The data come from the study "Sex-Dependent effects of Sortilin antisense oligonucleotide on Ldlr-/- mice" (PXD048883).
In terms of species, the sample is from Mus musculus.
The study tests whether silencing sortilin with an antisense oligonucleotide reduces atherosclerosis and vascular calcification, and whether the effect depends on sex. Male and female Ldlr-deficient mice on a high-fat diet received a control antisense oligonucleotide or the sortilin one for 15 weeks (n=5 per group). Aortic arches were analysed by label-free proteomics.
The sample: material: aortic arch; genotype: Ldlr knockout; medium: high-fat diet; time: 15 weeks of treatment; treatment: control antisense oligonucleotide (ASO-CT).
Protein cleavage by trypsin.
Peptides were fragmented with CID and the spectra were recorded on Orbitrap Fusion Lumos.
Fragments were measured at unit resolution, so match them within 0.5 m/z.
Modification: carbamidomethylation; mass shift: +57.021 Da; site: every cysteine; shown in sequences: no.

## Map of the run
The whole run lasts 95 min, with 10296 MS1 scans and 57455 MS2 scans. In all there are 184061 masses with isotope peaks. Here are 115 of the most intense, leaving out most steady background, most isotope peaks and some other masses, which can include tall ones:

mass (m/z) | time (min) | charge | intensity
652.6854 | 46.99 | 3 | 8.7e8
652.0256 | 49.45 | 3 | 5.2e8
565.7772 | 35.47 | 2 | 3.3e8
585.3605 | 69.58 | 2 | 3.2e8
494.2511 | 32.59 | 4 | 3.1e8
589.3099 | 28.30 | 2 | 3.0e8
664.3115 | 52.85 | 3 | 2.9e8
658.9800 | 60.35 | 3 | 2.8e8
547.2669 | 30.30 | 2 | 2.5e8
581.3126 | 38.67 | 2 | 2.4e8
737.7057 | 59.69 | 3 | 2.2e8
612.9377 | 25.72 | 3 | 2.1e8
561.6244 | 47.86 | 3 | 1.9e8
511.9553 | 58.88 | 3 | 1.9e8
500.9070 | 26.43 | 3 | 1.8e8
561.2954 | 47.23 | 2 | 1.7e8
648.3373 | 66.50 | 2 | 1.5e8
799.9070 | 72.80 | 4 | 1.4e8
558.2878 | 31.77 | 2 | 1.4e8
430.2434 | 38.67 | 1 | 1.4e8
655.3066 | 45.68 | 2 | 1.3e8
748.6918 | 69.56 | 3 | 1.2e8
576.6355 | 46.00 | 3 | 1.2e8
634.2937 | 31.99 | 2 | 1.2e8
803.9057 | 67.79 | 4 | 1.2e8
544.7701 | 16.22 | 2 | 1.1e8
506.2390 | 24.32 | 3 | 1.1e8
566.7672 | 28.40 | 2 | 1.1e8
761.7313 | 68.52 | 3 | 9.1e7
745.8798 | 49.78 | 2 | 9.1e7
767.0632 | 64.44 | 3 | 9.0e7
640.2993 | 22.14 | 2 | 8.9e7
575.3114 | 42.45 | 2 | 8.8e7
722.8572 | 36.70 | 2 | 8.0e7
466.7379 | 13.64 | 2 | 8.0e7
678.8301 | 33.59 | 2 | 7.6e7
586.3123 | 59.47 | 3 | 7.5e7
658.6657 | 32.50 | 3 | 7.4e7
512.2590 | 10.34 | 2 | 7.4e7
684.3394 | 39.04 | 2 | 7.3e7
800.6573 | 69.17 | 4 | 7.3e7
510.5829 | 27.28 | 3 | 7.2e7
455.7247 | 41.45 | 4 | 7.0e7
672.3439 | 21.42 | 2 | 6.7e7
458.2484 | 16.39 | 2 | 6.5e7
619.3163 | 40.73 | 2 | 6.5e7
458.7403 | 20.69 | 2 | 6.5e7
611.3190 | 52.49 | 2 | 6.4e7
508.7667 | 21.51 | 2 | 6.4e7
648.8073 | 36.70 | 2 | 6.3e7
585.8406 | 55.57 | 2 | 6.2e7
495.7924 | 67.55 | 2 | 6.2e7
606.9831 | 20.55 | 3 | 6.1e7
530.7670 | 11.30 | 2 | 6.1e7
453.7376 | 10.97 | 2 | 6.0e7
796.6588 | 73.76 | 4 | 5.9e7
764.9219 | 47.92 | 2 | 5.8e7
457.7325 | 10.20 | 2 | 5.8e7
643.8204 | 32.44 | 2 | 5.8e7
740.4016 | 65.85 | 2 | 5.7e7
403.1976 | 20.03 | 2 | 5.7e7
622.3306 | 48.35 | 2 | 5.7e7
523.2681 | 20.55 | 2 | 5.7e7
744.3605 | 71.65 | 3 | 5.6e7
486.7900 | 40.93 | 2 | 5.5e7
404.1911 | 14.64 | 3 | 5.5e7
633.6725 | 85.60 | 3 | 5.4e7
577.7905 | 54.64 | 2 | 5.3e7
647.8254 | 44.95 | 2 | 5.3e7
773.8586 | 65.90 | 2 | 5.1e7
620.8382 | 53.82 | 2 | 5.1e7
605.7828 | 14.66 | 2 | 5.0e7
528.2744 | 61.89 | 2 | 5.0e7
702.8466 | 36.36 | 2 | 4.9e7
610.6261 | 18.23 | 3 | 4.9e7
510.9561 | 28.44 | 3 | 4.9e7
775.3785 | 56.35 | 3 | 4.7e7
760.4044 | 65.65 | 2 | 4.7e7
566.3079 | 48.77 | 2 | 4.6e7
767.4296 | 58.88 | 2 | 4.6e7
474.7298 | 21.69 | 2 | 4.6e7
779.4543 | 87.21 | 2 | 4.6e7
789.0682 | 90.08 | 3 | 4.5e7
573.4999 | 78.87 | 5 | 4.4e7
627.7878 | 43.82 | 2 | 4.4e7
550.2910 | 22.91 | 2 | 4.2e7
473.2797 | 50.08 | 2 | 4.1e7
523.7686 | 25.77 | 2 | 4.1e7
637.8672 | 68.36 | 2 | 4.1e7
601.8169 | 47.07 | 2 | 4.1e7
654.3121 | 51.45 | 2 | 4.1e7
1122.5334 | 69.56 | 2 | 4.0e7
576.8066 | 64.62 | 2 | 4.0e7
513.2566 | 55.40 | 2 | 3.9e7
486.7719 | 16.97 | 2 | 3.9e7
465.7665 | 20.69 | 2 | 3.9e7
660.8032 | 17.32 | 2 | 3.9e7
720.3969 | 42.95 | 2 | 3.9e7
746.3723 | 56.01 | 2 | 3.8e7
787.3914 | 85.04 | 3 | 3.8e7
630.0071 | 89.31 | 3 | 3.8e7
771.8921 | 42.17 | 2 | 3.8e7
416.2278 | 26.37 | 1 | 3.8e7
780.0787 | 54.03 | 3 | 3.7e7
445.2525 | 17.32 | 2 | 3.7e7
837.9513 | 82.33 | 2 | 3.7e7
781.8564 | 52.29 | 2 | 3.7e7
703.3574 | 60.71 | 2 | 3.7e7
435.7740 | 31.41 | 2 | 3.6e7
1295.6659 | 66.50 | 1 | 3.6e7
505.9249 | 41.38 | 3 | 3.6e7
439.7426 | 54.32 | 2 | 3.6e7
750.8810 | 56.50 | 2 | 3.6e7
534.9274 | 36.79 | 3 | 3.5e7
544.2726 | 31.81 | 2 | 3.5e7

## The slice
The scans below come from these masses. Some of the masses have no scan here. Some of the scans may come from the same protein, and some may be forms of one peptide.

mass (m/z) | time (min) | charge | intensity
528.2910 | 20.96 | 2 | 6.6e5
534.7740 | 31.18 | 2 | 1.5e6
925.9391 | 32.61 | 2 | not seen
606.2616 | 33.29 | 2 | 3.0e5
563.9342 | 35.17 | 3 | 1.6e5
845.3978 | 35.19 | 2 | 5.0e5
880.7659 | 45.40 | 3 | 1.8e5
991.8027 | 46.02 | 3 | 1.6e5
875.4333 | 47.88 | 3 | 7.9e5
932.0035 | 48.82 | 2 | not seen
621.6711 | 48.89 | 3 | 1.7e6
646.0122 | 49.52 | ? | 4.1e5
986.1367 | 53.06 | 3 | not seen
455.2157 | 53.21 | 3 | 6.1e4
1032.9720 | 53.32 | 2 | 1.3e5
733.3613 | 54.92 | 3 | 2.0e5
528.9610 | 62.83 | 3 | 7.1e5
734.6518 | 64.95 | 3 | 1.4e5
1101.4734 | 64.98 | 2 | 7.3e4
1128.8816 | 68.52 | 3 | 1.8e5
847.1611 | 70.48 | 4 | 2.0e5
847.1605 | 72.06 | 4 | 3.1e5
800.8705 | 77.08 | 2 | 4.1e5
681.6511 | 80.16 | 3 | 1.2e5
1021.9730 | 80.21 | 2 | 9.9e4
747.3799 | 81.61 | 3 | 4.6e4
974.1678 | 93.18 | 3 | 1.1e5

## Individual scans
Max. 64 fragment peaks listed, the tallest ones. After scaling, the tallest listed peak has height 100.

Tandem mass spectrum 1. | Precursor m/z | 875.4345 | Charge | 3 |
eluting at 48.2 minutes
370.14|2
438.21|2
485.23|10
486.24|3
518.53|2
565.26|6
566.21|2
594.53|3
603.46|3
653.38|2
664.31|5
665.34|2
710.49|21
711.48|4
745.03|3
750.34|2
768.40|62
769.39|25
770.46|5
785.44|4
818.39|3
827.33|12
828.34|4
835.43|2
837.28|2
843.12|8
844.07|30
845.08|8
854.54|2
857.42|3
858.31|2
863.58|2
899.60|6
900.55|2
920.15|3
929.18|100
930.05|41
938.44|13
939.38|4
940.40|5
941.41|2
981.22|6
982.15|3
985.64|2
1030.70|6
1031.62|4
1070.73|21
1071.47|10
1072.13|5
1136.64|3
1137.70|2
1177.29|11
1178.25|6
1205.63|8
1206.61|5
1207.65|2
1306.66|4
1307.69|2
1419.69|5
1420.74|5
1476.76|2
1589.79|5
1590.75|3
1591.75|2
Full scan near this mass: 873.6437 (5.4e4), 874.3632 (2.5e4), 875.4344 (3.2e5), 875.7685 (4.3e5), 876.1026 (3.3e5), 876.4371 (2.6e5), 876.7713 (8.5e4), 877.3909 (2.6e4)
Matches:
1) DGVGRP(+15.99)GLP(+15.99)GPP(+15.99)GP(+15.99)P(+15.99)GPVIYVSSEDK (confidence 0.70)
Fragment ions: b5 = 485.23; b5 13C = 486.24; y5 = 565.26; y5 13C = 566.21; b13 2+ = 603.46; y6 = 664.31; y6 13C = 665.34; y13 2+ = 710.49; b16 2+ = 745.03; b8-H2O = 750.34; b8 = 768.40; b8 13C = 769.39; y7 = 827.33; y7 13C = 828.34; b18 2+ = 843.12; y16 2+ = 844.07; b19 2+ = 899.60; y18 2+ = 929.18; b10 = 938.44; b10 13C = 939.38; y8 = 940.40; y8 13C = 941.41; b20 2+ = 981.22; b21 2+ = 1030.70; y21 2+ = 1070.73; y10 = 1136.64; y10 13C = 1137.70; y23 2+ = 1177.29; b13 = 1205.63; b13 13C = 1206.61; y12 = 1306.66; y12 13C = 1307.69; y13 = 1419.69; y13 13C = 1420.74; y14 = 1476.76; y15 = 1589.79; y15 13C = 1590.75

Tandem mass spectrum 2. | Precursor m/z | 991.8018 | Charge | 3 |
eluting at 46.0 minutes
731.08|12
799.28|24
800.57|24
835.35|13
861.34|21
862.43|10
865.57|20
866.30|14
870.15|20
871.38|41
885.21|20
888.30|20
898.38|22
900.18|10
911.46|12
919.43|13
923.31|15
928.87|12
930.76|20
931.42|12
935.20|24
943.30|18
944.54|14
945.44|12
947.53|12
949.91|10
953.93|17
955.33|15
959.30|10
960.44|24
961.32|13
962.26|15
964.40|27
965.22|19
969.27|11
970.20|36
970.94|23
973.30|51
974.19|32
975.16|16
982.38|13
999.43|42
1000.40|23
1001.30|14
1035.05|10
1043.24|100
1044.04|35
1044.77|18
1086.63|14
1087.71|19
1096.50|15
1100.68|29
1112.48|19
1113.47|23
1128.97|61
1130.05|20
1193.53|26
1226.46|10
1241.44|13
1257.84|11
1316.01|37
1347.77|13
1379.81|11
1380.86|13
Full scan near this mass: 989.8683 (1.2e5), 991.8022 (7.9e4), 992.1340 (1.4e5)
Matches:
1) LTEDEEGNPQLQQHQ(+0.98)LITVTM(+15.99)SSDSR (confidence 0.35)
2) LTEDEEGNPQLQQ(+0.98)HQLITVTM(+15.99)SSDSR (confidence 0.30)
3) LTEDEEGNPQLQ(+0.98)QHQLITVTM(+15.99)SSDSR (confidence 0.25)
4) LTEDEEGNPQLQQHQLITVTM(+15.99)SSDSR isolated at M+1 (confidence 0.05)
Fragment ions (top candidate): y7 = 799.28; b8 = 888.30; y8 = 898.38; b16 2+ or y16 2+ = 931.42; y9 = 999.43; y9 13C = 1000.40; y18 2+ = 1043.24; y19 2+ = 1100.68; y10 = 1112.48; b10 = 1113.47; y20 2+ = 1128.97; y21 2+ = 1193.53; b11 = 1226.46; y23 2+ = 1316.01

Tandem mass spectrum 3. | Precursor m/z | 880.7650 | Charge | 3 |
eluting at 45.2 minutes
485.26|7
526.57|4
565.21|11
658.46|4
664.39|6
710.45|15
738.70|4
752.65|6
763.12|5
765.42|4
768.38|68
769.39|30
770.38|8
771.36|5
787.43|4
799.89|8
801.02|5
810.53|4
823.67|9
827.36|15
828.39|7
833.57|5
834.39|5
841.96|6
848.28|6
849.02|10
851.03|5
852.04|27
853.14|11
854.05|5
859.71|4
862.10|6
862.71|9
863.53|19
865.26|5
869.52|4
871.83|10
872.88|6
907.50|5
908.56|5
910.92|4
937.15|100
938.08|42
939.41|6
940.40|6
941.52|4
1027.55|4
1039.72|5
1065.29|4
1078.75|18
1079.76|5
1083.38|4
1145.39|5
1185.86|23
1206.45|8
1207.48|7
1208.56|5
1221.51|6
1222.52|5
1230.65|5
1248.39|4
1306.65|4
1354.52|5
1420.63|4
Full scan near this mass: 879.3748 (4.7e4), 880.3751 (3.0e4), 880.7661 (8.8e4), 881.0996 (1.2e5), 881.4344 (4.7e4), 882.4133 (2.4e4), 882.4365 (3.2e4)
Matches:
1) DGVGRP(+15.99)GLP(+15.99)GP(+15.99)P(+15.99)GP(+15.99)P(+15.99)GPVIYVSSEDK (confidence 0.60)
2) DGVGRP(+15.99)GLP(+15.99)GP(+15.99)P(+15.99)GPP(+15.99)GP(+15.99)VIYVSSEDK (confidence 0.05)
The peaks do not settle the modification site.
Fragment ions (top candidate): b5 = 485.26; y5 = 565.21; y6 = 664.39; y13 2+ = 710.45; b8 = 768.38; b8 13C = 769.39; y24 3+ = 823.67; y7 = 827.36; y7 13C = 828.39; b18 2+ = 851.03; y16 2+ = 852.04; b9-H2O = 863.53; y17-NH3 2+ or y17-H2O 2+ = 871.83; b19 2+ = 907.50; y18 2+ = 937.15; y8 = 940.40; y8 13C = 941.52; y21 2+ = 1078.75; b13 = 1221.51; b13 13C = 1222.52; y12 = 1306.65

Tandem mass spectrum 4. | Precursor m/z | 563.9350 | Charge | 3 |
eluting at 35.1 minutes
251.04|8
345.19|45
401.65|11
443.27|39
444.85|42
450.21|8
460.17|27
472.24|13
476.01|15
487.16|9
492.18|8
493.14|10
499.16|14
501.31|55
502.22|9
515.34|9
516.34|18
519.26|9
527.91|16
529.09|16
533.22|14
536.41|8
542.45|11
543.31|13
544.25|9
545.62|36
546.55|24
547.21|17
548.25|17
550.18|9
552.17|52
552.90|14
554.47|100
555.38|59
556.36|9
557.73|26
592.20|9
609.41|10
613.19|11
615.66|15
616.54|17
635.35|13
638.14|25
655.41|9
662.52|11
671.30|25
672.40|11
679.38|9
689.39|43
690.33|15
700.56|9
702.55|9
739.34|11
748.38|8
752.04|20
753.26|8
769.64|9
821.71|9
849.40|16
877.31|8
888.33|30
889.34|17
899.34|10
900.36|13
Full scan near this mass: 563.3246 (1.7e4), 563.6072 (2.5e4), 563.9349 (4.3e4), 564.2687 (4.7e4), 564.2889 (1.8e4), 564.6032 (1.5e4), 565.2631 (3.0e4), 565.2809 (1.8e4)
Matches:
1) TGGM(+15.99)AGGGPDALQTDGLR (confidence 0.90)
Fragment ions: y3 = 345.19; b11 2+ = 444.85; y4 = 460.17; b12 2+ = 501.31; y10 2+ or y5-H2O = 543.31; b7 = 548.25; b14 2+ = 615.66; y6-H2O = 671.30; y6-H2O 13C = 672.40; y6 = 689.39; y6 13C = 690.33; b11 = 888.33; b11 13C = 889.34

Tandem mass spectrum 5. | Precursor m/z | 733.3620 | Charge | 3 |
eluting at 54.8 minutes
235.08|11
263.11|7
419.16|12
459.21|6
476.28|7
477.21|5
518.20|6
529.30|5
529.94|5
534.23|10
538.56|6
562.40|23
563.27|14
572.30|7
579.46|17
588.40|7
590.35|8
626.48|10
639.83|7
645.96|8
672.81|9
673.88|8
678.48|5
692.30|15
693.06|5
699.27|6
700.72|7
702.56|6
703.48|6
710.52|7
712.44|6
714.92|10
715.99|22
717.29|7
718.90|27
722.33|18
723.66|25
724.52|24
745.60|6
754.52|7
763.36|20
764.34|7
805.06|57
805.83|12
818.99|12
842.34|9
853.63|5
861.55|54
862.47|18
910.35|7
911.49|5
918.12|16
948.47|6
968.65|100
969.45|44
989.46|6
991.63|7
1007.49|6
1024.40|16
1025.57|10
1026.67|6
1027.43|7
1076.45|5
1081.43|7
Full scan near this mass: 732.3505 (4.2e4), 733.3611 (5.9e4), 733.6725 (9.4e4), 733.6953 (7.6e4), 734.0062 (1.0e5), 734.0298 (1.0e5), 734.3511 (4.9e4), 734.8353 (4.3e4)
Matches:
1) YVTLIYTN(+0.98)YENGKNDYVK (confidence 0.70)
2) YVTLIYTNYEN(+0.98)GKNDYVK (confidence 0.20)
3) YVTLIYTNYENGKN(+0.98)DYVK (confidence 0.05)
The peaks do not settle the modification site.
Fragment ions (top candidate): a2 = 235.08; b2 = 263.11; b4-H2O = 459.21; y9 2+ = 534.23; a5 = 562.40; b5-H2O = 572.30; b5 = 590.35; y11 2+ = 672.81; y12 2+ = 723.66; y13 2+ = 805.06; y14 2+ = 861.55; y15 2+ = 918.12; y16 2+ = 968.65

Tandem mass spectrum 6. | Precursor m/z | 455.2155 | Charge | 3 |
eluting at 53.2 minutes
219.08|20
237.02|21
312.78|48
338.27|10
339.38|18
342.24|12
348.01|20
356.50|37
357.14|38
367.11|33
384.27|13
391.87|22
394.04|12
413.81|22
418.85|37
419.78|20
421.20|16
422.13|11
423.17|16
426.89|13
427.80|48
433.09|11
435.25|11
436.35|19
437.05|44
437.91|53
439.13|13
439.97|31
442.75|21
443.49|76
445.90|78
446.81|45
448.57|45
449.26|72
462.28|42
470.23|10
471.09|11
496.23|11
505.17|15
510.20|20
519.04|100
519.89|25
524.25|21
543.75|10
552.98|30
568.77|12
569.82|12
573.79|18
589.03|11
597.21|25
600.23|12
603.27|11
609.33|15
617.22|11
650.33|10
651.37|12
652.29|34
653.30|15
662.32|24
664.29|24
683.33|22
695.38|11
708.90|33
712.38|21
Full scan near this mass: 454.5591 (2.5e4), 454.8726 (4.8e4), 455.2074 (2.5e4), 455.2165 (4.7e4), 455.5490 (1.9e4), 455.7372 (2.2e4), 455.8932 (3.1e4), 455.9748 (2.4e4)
Matches:
1) FHYGFN(+0.98)SSYLK (confidence 0.98)
Fragment ions: y6 2+ = 357.14; b6 2+ = 384.27; y3 = 423.17; b7 2+ = 427.80; parent-H2O 3+ = 449.26; b4 = 505.17; y4 = 510.20; b9 2+ = 552.98; y5 = 597.21; b5 = 652.29; b5 13C = 653.30; y6 = 712.38

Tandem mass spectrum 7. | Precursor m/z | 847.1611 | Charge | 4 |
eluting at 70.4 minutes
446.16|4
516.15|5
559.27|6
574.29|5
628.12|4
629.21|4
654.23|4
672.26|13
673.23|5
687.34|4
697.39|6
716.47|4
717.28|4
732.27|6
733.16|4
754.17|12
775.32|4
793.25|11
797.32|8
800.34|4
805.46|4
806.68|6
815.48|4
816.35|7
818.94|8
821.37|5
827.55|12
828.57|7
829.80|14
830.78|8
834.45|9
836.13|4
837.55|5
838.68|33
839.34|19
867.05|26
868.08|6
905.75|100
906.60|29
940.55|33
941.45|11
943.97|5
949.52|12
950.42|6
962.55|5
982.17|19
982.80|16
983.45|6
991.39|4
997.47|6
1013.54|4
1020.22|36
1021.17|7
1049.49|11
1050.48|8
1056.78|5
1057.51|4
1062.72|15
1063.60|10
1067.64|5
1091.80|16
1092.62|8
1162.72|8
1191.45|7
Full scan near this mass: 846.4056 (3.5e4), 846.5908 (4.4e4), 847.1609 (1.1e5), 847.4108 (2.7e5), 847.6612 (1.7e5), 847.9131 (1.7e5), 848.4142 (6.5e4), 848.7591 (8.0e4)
Matches:
1) ISQIDDPHVGPAYIFGPDSN(+0.98)SGQVAQYHFPK (confidence 0.50)
2) ISQIDDPHVGPAYIFGPDSNSGQVAQ(+0.98)YHFPK (confidence 0.25)
3) ISQIDDPHVGPAYIFGPDSNSGQ(+0.98)VAQYHFPK (confidence 0.15)
The peaks do not settle the modification site.
Fragment ions (top candidate): b6 = 672.26; b6 13C = 673.23; b14 2+ = 754.17; b15 2+ or y23 3+ = 827.55; y15 2+ = 838.68; y16 2+ = 867.05; y25 3+ = 905.75; y17 2+ = 940.55; y28 3+ = 1020.22; b10 = 1062.72; b10 13C = 1063.60; y30 3+ = 1091.80; y21 2+ = 1162.72

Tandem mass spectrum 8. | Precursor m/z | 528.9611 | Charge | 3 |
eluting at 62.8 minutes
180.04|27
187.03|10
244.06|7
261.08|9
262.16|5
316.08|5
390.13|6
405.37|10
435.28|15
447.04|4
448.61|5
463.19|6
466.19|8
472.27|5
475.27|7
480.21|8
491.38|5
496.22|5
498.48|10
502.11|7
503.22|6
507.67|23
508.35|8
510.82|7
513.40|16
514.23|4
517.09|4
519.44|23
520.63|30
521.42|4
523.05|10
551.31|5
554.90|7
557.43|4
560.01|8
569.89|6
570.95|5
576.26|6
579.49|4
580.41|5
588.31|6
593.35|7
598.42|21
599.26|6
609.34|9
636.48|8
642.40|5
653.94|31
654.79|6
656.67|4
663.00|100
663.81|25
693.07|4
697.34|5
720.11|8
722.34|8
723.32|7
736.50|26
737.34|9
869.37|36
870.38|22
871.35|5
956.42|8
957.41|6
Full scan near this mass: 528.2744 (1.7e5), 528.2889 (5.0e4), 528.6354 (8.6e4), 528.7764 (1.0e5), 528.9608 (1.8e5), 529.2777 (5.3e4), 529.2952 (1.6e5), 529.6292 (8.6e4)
Matches:
1) LM(+15.99)EGITDSLHLLVK (confidence 0.99)
Fragment ions: y3 2+ = 180.04; b2 = 261.08; b3 = 390.13; y7 2+ = 405.37; b4 = 447.04; y4 = 472.27; y9 2+ = 513.40; parent-H2O 3+ = 523.05; b10 2+ = 557.43; b5 = 560.01; y10 2+ = 569.89; y11 2+ = 598.42; y5 = 609.34; y12-H2O 2+ = 653.94; y12 2+ = 663.00; y6 = 722.34; y13 2+ = 736.50

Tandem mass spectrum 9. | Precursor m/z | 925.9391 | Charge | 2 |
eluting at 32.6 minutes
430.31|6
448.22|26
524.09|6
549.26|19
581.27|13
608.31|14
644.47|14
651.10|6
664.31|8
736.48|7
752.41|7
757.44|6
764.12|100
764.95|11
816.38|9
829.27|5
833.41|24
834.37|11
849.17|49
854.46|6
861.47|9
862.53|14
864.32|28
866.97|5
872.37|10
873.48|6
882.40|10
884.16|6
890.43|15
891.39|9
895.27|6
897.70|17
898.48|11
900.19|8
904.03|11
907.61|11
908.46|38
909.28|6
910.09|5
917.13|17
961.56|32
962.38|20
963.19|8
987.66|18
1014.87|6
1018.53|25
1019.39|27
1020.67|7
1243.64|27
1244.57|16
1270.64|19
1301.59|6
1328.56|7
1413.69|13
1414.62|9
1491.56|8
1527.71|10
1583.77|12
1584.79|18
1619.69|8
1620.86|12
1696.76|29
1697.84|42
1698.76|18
Matches:
1) GPP(+15.99)GP(+15.99)P(+15.99)GPQGPP(+15.99)GIGYEGR (confidence 0.75)
Fragment ions: y5 = 581.27; b7 = 608.31; y13 2+ = 651.10; y15 2+ = 764.12; b9-NH3 = 816.38; b9 = 833.41; b9 13C = 834.37; y17 2+ = 849.17; y8 = 864.32; b10-H2O = 872.37; b10 = 890.43; b10 13C = 891.39; y18 2+ = 897.70; parent-H2O 2+ = 917.13; y9 = 961.56; y9 13C = 962.38; y10 = 1018.53; y12 = 1243.64; y12 13C = 1244.57; b14 = 1270.64; y14 = 1413.69; y14 13C = 1414.62; y16 = 1583.77; b17 = 1619.69; y17 = 1696.76

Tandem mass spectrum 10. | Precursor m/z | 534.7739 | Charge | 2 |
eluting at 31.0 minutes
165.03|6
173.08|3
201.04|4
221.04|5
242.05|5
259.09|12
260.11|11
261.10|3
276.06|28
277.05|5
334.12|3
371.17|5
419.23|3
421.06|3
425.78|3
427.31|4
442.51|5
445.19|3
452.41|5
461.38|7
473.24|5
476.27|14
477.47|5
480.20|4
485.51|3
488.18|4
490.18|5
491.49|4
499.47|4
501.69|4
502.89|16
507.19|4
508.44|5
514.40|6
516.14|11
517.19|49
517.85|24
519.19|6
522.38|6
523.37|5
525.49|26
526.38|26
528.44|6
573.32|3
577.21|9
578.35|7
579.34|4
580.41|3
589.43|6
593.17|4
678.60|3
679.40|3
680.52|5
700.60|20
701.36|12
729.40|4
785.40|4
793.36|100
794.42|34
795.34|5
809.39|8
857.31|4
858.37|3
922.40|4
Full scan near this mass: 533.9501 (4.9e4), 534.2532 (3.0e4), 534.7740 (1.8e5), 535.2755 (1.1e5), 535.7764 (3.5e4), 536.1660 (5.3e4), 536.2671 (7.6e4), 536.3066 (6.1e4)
Matches:
1) FQGM(+15.99)ISELK (confidence 0.99)
Fragment ions: b2-NH3 = 259.09; b2 = 276.06; y3-H2O = 371.17; y4 = 476.27; b4 = 480.20; parent-H2O 2+ = 525.49; y5 = 589.43; b5 = 593.17; y7 = 793.36; y7 13C = 794.42; b7 = 809.39; b8 = 922.40

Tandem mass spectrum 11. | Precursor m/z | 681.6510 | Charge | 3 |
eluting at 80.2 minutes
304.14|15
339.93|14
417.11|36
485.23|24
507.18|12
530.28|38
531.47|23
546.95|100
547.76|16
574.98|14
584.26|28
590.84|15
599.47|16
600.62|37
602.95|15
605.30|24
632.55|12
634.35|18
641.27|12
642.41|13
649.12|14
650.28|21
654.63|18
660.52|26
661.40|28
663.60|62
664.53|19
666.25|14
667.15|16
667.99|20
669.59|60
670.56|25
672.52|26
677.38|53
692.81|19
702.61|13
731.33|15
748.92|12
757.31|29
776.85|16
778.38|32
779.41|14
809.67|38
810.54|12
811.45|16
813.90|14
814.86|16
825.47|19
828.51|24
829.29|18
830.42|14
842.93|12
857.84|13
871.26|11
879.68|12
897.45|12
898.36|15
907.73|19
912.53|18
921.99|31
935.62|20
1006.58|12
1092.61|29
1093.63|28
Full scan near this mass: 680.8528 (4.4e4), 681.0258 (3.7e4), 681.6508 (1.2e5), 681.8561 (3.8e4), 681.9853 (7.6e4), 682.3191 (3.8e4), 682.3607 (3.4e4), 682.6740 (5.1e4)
Matches:
1) NSWGSQWGENGYFLIER (confidence 0.99)
Fragment ions: y2 = 304.14; y3 = 417.11; y4 = 530.28; y10 2+ = 599.47; y5 = 677.38; b13 2+ = 757.31; b14 2+ = 813.90; y14 2+ = 828.51; y7 = 897.45

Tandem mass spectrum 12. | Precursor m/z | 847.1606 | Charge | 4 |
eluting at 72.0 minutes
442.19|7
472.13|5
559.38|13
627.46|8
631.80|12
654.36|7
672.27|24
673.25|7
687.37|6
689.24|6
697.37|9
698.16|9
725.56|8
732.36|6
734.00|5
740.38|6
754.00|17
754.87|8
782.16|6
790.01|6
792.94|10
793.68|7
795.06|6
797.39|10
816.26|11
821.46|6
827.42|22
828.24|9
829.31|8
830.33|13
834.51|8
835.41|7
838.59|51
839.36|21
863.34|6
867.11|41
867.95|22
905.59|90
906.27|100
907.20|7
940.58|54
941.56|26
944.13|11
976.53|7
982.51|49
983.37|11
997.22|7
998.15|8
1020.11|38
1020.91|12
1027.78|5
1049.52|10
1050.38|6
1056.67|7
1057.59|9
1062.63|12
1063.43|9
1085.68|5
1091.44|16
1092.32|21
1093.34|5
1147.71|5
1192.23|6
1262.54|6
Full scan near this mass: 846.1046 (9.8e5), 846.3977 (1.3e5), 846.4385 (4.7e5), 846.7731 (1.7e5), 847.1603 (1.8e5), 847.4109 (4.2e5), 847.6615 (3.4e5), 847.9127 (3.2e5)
Matches:
1) ISQIDDPHVGPAYIFGPDSNSGQ(+0.98)VAQYHFPK (confidence 0.35)
2) ISQIDDPHVGPAYIFGPDSNSGQVAQ(+0.98)YHFPK (confidence 0.35)
3) ISQIDDPHVGPAYIFGPDSN(+0.98)SGQVAQYHFPK (confidence 0.20)
The peaks do not settle the modification site.
Fragment ions (top candidate): b4 = 442.19; y15 3+ = 559.38; y17 3+ = 627.46; y11 2+ = 631.80; b6-H2O = 654.36; b6 = 672.27; b13 2+ = 697.37; y13 2+ = 732.36; b14 2+ = 754.00; y14 2+ = 790.01; b15 2+ or y23 3+ = 827.42; y15 2+ = 838.59; y16 2+ = 867.11; y25 3+ = 905.59; b8 = 906.27; b8 13C = 907.20; y17 2+ = 940.58; y26 3+ = 944.13; y27 3+ = 982.51; y28 3+ = 1020.11; y11 = 1262.54

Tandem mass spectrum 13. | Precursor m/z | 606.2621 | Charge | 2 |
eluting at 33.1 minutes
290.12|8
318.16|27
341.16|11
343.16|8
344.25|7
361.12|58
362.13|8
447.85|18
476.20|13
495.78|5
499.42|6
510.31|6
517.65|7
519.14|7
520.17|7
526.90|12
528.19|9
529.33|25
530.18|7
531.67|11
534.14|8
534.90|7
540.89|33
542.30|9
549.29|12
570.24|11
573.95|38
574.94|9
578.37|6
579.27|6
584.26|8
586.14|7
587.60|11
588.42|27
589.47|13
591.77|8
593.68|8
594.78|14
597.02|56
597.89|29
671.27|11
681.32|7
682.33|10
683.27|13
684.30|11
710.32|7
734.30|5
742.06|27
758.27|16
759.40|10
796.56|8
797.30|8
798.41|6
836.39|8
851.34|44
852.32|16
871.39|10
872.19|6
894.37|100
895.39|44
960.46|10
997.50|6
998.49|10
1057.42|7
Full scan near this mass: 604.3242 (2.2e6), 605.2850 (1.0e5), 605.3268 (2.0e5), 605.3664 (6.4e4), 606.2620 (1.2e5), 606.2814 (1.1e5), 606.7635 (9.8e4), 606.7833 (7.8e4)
Matches:
1) GPYPSSM(+15.99)DWR (confidence 0.99)
Fragment ions: a3 = 290.12; b3 = 318.16; y2-H2O = 343.16; y2 = 361.12; y2 13C = 362.13; y7 2+ = 447.85; y3 = 476.20; y8 2+ = 529.33; parent-H2O 2+ = 597.02; y5 = 710.32; y6 = 797.30; y6 13C = 798.41; b8 = 851.34; b8 13C = 852.32; y7 = 894.37; y7 13C = 895.39; y8 = 1057.42

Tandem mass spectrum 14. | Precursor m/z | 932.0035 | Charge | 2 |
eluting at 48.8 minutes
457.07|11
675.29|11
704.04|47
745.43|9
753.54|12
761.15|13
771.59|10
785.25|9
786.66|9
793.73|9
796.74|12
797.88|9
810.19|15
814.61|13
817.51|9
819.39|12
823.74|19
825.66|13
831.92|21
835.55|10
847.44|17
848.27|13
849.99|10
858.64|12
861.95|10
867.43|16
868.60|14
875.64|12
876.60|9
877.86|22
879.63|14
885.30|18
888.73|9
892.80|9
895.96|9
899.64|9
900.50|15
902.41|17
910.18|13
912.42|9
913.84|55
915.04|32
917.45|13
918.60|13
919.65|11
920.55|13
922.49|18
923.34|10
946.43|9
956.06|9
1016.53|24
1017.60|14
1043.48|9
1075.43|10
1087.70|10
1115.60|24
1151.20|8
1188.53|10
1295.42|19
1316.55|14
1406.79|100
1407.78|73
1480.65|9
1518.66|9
Matches:
1) AEAGQPGHVVELQLSLSK (confidence 0.99)
Fragment ions: b5 = 457.07; y6 = 675.29; y13 2+ = 704.04; a9 = 819.39; y16 2+ = 831.92; b9 = 847.44; y8-NH3 = 900.50; y8 = 917.45; b10 = 946.43; y9 = 1016.53; y9 13C = 1017.60; b11 = 1075.43; y10 = 1115.60; b12 = 1188.53; b13 = 1316.55; y13 = 1406.79; y13 13C = 1407.78

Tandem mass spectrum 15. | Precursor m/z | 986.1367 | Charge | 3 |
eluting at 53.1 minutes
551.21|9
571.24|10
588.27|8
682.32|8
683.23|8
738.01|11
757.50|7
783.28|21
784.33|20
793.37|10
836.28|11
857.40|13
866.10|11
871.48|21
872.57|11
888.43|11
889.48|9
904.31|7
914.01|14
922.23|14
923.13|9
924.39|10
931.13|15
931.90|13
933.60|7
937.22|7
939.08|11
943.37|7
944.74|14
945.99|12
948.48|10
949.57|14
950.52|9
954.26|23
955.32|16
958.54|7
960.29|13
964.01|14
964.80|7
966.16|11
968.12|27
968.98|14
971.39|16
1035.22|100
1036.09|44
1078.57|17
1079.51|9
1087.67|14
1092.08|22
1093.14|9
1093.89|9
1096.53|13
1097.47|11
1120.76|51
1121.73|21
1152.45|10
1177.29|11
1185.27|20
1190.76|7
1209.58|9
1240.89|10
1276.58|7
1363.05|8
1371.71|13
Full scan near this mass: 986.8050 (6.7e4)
Matches:
1) LTEDEEGNPQLQQHQLITVTMSSDSR (confidence 0.99)
Fragment ions: y5 = 551.21; b5 = 588.27; y6 = 682.32; y13 2+ = 738.01; y7 = 783.28; b8 = 888.43; b16 2+ = 931.13; y18 2+ = 1035.22; y10-H2O or b19-H2O 2+ = 1078.57; b19 2+ = 1087.67; y19 2+ = 1092.08; y10 = 1096.53; y10 13C = 1097.47; y20 2+ = 1120.76; y21 2+ = 1185.27; y11 = 1209.58; y24 2+ = 1371.71

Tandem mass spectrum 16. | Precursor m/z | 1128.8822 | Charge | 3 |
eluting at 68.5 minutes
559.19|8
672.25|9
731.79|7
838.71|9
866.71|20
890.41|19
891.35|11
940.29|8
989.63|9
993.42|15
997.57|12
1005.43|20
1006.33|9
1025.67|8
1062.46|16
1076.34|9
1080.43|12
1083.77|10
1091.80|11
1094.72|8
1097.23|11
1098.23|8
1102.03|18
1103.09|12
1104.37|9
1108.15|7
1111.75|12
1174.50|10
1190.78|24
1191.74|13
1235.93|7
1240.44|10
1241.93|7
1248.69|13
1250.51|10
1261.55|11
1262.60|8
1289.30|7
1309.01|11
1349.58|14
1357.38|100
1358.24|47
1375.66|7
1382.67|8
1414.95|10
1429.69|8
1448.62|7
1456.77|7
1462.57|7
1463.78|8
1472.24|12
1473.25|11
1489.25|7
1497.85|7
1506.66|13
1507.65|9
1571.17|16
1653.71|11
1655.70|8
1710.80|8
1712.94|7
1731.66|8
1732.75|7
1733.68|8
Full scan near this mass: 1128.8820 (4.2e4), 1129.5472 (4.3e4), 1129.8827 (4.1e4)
Matches:
1) ISQIDDPHVGPAYIFGPDSNSGQVAQYHFPK (confidence 0.99)
Fragment ions: y9 2+ or y15 3+ = 559.19; b6 = 672.25; y13 2+ = 731.79; y16 2+ or y24-H2O 3+ = 866.71; y7 = 890.41; y7 13C = 891.35; y17 2+ = 940.29; b9 or b19 2+ = 1005.43; b10 or b20 2+ = 1062.46; b30 3+ = 1080.43; y10 = 1174.50; y22 2+ = 1190.78; y23 2+ = 1240.44; y11 = 1261.55; y11 13C = 1262.60; y24 2+ = 1309.01; y25 2+ = 1357.38; y26 2+ = 1414.95; y13 = 1462.57; y27 2+ = 1472.24; b28 2+ = 1497.85; b14 = 1506.66; b14 13C = 1507.65; b29 2+ = 1571.17; b15 = 1653.71; b16 = 1710.80; y16 = 1731.66; y16 13C = 1732.75

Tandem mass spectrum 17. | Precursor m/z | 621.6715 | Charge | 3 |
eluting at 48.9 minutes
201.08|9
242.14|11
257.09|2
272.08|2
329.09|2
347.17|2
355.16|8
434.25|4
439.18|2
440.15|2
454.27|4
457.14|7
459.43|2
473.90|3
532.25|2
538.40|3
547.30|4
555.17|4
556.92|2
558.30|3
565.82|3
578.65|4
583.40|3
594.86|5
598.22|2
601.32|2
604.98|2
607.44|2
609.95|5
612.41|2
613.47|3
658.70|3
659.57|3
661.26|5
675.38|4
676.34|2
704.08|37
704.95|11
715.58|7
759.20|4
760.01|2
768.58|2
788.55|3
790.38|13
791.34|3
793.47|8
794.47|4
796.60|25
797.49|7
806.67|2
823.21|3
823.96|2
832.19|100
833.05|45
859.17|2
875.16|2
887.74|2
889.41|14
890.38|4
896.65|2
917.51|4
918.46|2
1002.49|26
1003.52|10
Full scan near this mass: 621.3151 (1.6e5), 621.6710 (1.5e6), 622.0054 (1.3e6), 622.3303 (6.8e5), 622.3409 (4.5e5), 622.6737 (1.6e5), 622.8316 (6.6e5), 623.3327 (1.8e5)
The same neutral mass as scan 14, in a different charge state and at about the same time. Shared peaks include that scan's b5, y6, y8, y13 2+ and y16 2+.
Matches:
1) AEAGQPGHVVELQLSLSK (confidence 0.99)
Fragment ions: b2 = 201.08; b3 = 272.08; b4 = 329.09; y4 = 434.25; b5 = 457.14; b10 2+ = 473.90; b11 2+ = 538.40; y5 = 547.30; y10 2+ = 558.30; b12 2+ = 594.86; y6 = 675.38; y6 13C = 676.34; y13 2+ = 704.08; b14 2+ = 715.58; y7 = 788.55; y15 2+ = 796.60; y16 2+ = 832.19; b17 2+ = 859.17; y8 = 917.51; y8 13C = 918.46

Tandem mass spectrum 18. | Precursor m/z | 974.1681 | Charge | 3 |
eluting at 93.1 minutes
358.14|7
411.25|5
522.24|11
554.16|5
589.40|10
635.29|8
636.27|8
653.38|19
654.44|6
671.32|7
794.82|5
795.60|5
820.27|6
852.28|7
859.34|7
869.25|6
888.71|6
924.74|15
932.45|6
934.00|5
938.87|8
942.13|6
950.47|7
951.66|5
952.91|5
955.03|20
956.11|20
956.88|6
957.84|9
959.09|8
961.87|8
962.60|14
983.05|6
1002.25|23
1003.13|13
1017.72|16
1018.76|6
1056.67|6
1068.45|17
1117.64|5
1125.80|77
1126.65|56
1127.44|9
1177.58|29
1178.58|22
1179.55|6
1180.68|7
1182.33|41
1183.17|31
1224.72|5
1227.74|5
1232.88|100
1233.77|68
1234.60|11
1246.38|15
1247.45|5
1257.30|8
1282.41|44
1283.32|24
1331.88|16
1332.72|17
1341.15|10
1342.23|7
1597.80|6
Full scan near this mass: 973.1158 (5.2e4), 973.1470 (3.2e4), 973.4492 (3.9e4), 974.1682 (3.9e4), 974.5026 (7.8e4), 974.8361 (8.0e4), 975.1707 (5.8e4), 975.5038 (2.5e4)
Matches:
1) EEVVTIDTWMQGLLKPTCLYGQ(+0.98)LPK (confidence 0.90)
Fragment ions: b3 = 358.14; y10 2+ = 589.40; b6-H2O or y11 2+ = 653.38; b6 = 671.32; y14 2+ = 794.82; y16 2+ = 924.74; b17-H2O 2+ or y8-NH3 = 962.60; y17 2+ = 1017.72; y18 2+ = 1068.45; y19 2+ = 1125.80; y10 = 1177.58; y10 13C = 1178.58; b20-H2O 2+ = 1180.68; y20 2+ = 1182.33; y21 2+ = 1232.88; y22 2+ = 1282.41; y23 2+ = 1331.88; b11 = 1332.72; b14-H2O = 1597.80

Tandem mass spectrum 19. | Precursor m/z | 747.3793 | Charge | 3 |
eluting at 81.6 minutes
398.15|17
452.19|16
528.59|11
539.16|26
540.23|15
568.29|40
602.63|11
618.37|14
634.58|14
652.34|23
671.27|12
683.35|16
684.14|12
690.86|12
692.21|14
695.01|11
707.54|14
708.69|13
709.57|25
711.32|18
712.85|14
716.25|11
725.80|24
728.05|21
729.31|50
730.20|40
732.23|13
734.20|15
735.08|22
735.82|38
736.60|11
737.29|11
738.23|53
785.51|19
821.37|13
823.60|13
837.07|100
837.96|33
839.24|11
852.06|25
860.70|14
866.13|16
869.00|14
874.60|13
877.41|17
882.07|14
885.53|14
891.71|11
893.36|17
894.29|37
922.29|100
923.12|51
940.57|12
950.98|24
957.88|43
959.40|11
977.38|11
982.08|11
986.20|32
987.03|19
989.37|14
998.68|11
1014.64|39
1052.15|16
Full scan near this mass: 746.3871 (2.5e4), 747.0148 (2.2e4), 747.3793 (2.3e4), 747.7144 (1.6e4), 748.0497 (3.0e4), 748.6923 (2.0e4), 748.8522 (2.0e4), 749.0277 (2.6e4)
Matches:
1) DPGGAGLPQ(+0.98)VEVILDCSDRLK (confidence 0.35)
Fragment ions: b5 = 398.15; b7 = 568.29; y5 = 618.37; y14 2+ = 837.07; y7 or b10 = 893.36; y16 2+ = 922.29; y17 2+ = 957.88; y18 2+ = 986.20; y19 2+ = 1014.64

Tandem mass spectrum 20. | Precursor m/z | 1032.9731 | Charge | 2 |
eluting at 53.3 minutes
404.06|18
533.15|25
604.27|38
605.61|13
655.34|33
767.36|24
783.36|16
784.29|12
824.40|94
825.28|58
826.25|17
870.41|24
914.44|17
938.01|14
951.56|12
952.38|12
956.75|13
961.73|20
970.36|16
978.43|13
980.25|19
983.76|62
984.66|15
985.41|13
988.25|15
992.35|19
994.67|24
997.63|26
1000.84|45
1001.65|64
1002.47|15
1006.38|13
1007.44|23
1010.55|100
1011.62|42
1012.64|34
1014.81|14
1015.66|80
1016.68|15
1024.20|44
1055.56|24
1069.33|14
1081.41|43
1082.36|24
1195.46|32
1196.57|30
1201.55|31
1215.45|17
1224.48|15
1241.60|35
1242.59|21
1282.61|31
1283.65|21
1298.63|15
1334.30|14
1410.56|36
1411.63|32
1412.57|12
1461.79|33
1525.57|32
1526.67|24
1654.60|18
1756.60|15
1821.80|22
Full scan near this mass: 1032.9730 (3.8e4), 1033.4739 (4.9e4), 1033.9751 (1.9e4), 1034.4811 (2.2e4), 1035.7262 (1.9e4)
Matches:
1) VPLTEDQSNAWGYAECPK (confidence 0.99)
Fragment ions: y3 = 404.06; y4 = 533.15; y5 = 604.27; b6 = 655.34; y6 = 767.36; b7 = 783.36; y7 = 824.40; y7 13C = 825.28; b8 = 870.41; y17 2+ = 983.76; y8-H2O = 992.35; y8 = 1010.55; y8 13C = 1011.62; parent-H2O 2+ = 1024.20; b10 = 1055.56; y9 = 1081.41; y9 13C = 1082.36; y10 = 1195.46; y10 13C = 1196.57; b11-NH3 = 1224.48; b11 = 1241.60; b11 13C = 1242.59; y11 = 1282.61; y11 13C = 1283.65; b12 = 1298.63; y12 = 1410.56; y12 13C = 1411.63; b13 = 1461.79; y13 = 1525.57; y13 13C = 1526.67; y14 = 1654.60; b16 = 1821.80

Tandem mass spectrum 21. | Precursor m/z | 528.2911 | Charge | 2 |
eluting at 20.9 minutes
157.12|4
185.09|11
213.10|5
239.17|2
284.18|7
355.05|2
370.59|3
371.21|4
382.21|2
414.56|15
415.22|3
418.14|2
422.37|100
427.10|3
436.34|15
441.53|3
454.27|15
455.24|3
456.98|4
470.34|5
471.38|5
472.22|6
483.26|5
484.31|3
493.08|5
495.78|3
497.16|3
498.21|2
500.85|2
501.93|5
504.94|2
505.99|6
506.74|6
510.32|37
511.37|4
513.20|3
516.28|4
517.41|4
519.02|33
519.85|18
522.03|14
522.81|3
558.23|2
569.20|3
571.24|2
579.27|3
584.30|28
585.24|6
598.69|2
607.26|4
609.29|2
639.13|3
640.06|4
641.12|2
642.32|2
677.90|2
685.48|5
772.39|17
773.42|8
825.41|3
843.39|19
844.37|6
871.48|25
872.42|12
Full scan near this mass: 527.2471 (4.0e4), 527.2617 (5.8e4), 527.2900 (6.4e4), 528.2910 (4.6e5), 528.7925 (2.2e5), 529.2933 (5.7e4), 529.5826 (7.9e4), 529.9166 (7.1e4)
Matches:
1) AIVSTPGPEGK (confidence 0.99)
Fragment ions: a2 = 157.12; b2 = 185.09; b3 = 284.18; b4 = 371.21; y9 2+ = 436.34; b5-H2O = 454.27; b5-H2O 13C = 455.24; b5 = 472.22; parent-H2O 2+ = 519.02; y6 = 584.30; y6 13C = 585.24; y8 = 772.39; y8 13C = 773.42; y9 = 871.48; y9 13C = 872.42

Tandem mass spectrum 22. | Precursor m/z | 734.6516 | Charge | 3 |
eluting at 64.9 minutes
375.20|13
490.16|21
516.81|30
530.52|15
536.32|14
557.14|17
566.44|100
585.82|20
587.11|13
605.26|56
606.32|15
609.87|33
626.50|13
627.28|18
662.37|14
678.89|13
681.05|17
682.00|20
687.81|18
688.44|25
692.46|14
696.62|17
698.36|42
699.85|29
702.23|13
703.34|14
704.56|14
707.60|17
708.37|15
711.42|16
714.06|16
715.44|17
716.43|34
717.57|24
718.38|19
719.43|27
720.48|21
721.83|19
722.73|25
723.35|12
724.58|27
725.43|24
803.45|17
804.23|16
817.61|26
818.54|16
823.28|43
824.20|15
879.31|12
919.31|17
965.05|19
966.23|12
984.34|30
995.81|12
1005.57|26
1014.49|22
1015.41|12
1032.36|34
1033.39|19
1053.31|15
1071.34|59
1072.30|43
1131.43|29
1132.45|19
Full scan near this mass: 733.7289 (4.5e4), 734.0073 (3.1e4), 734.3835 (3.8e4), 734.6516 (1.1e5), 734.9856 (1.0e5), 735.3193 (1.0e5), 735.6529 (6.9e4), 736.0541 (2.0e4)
Matches: none found

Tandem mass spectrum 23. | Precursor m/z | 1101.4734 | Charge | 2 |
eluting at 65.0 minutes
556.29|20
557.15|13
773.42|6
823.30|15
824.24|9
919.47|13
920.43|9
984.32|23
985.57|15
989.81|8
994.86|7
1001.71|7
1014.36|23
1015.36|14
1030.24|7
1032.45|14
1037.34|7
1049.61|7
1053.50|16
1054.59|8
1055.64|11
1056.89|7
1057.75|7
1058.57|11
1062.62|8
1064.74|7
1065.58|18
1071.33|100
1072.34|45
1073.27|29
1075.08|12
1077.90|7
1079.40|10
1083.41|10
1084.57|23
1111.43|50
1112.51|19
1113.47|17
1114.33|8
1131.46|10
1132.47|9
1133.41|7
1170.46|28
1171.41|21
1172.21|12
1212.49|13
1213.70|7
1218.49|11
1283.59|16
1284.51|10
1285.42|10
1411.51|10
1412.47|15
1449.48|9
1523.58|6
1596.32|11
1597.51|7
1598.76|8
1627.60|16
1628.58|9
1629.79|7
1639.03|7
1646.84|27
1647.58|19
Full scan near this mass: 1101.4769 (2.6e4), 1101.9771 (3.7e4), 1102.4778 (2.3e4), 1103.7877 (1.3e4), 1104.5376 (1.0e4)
Matches: none found

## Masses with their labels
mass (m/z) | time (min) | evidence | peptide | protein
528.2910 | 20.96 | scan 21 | AIVSTPGPEGK | Col18a1
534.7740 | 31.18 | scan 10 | FQGM(+15.99)ISELK | Col18a1
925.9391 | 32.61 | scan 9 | GPP(+15.99)GP(+15.99)P(+15.99)GPQGPP(+15.99)GIGYEGR (uncertain) | Col18a1, if the peptide is right
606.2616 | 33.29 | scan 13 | GPYPSSM(+15.99)DWR | Ctsh
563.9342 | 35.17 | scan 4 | TGGM(+15.99)AGGGPDALQTDGLR | Synpo2
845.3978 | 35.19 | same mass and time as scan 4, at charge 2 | TGGM(+15.99)AGGGPDALQTDGLR | Synpo2
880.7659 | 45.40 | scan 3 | DGVGRP(+15.99)GLP(+15.99)GP(+15.99)P(+15.99)GP(+15.99)P(+15.99)GPVIYVSSEDK (uncertain) | Col18a1, if the peptide is right
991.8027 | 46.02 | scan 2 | LTEDEEGNPQLQQHQ(+0.98)LITVTM(+15.99)SSDSR (modification uncertain) | Pdhx
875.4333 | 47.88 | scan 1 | DGVGRP(+15.99)GLP(+15.99)GPP(+15.99)GP(+15.99)P(+15.99)GPVIYVSSEDK (uncertain) | Col18a1, if the peptide is right
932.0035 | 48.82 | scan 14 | AEAGQPGHVVELQLSLSK | Synpo2
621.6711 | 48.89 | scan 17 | AEAGQPGHVVELQLSLSK | Synpo2
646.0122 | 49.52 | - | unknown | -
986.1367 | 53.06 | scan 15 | LTEDEEGNPQLQQHQLITVTMSSDSR | Pdhx
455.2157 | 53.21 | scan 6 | FHYGFN(+0.98)SSYLK | Ephx1
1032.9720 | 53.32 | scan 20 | VPLTEDQSNAWGYAECPK | Synpo2
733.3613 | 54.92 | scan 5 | YVTLIYTN(+0.98)YENGKNDYVK (site uncertain) | Gstp1
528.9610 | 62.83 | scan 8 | LM(+15.99)EGITDSLHLLVK | Synpo2
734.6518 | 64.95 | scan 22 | unknown | -
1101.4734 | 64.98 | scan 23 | unknown | -
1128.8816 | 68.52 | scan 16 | ISQIDDPHVGPAYIFGPDSNSGQVAQYHFPK | Col18a1
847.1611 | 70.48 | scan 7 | ISQIDDPHVGPAYIFGPDSN(+0.98)SGQVAQYHFPK (site uncertain) | Col18a1
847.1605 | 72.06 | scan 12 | ISQIDDPHVGPAYIFGPDSNSGQ(+0.98)VAQYHFPK (site uncertain) | Col18a1
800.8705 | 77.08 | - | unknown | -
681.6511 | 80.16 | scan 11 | NSWGSQWGENGYFLIER | Ctsh
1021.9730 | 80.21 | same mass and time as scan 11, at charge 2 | NSWGSQWGENGYFLIER | Ctsh
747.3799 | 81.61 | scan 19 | DPGGAGLPQ(+0.98)VEVILDCSDRLK (only a guess) | Synpo2, if the peptide is right
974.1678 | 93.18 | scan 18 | EEVVTIDTWMQGLLKPTCLYGQ(+0.98)LPK | Gstp1 (or a close relative)

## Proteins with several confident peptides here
- Scans 4, 8, 14, 17 and 20: 4 peptides of Synaptopodin-2 (Synpo2, Q91YE8). These scans cover residues 72-85, 140-157, 182-199 and 507-524 of its 1087 residues. Scan 19 may belong here too.
- Scans 5 and 18: 2 peptides of Glutathione S-transferase P 1 (Gstp1, P19157). These scans cover residues 31-55 and 104-121 of its 210 residues. 1 of the peptides could also come from a close relative.
- Scans 7, 10, 12, 16 and 21: 3 peptides of Collagen alpha-1(XVIII) chain (Col18a1, P39061). These scans cover residues 507-537, 667-675 and 1157-1167 of its 1774 residues. Scans 1, 3 and 9 may belong here too.
- Scans 11 and 13: 2 peptides of Pro-cathepsin H (Ctsh, P49935). These scans cover residues 112-121 and 299-315 of its 333 residues.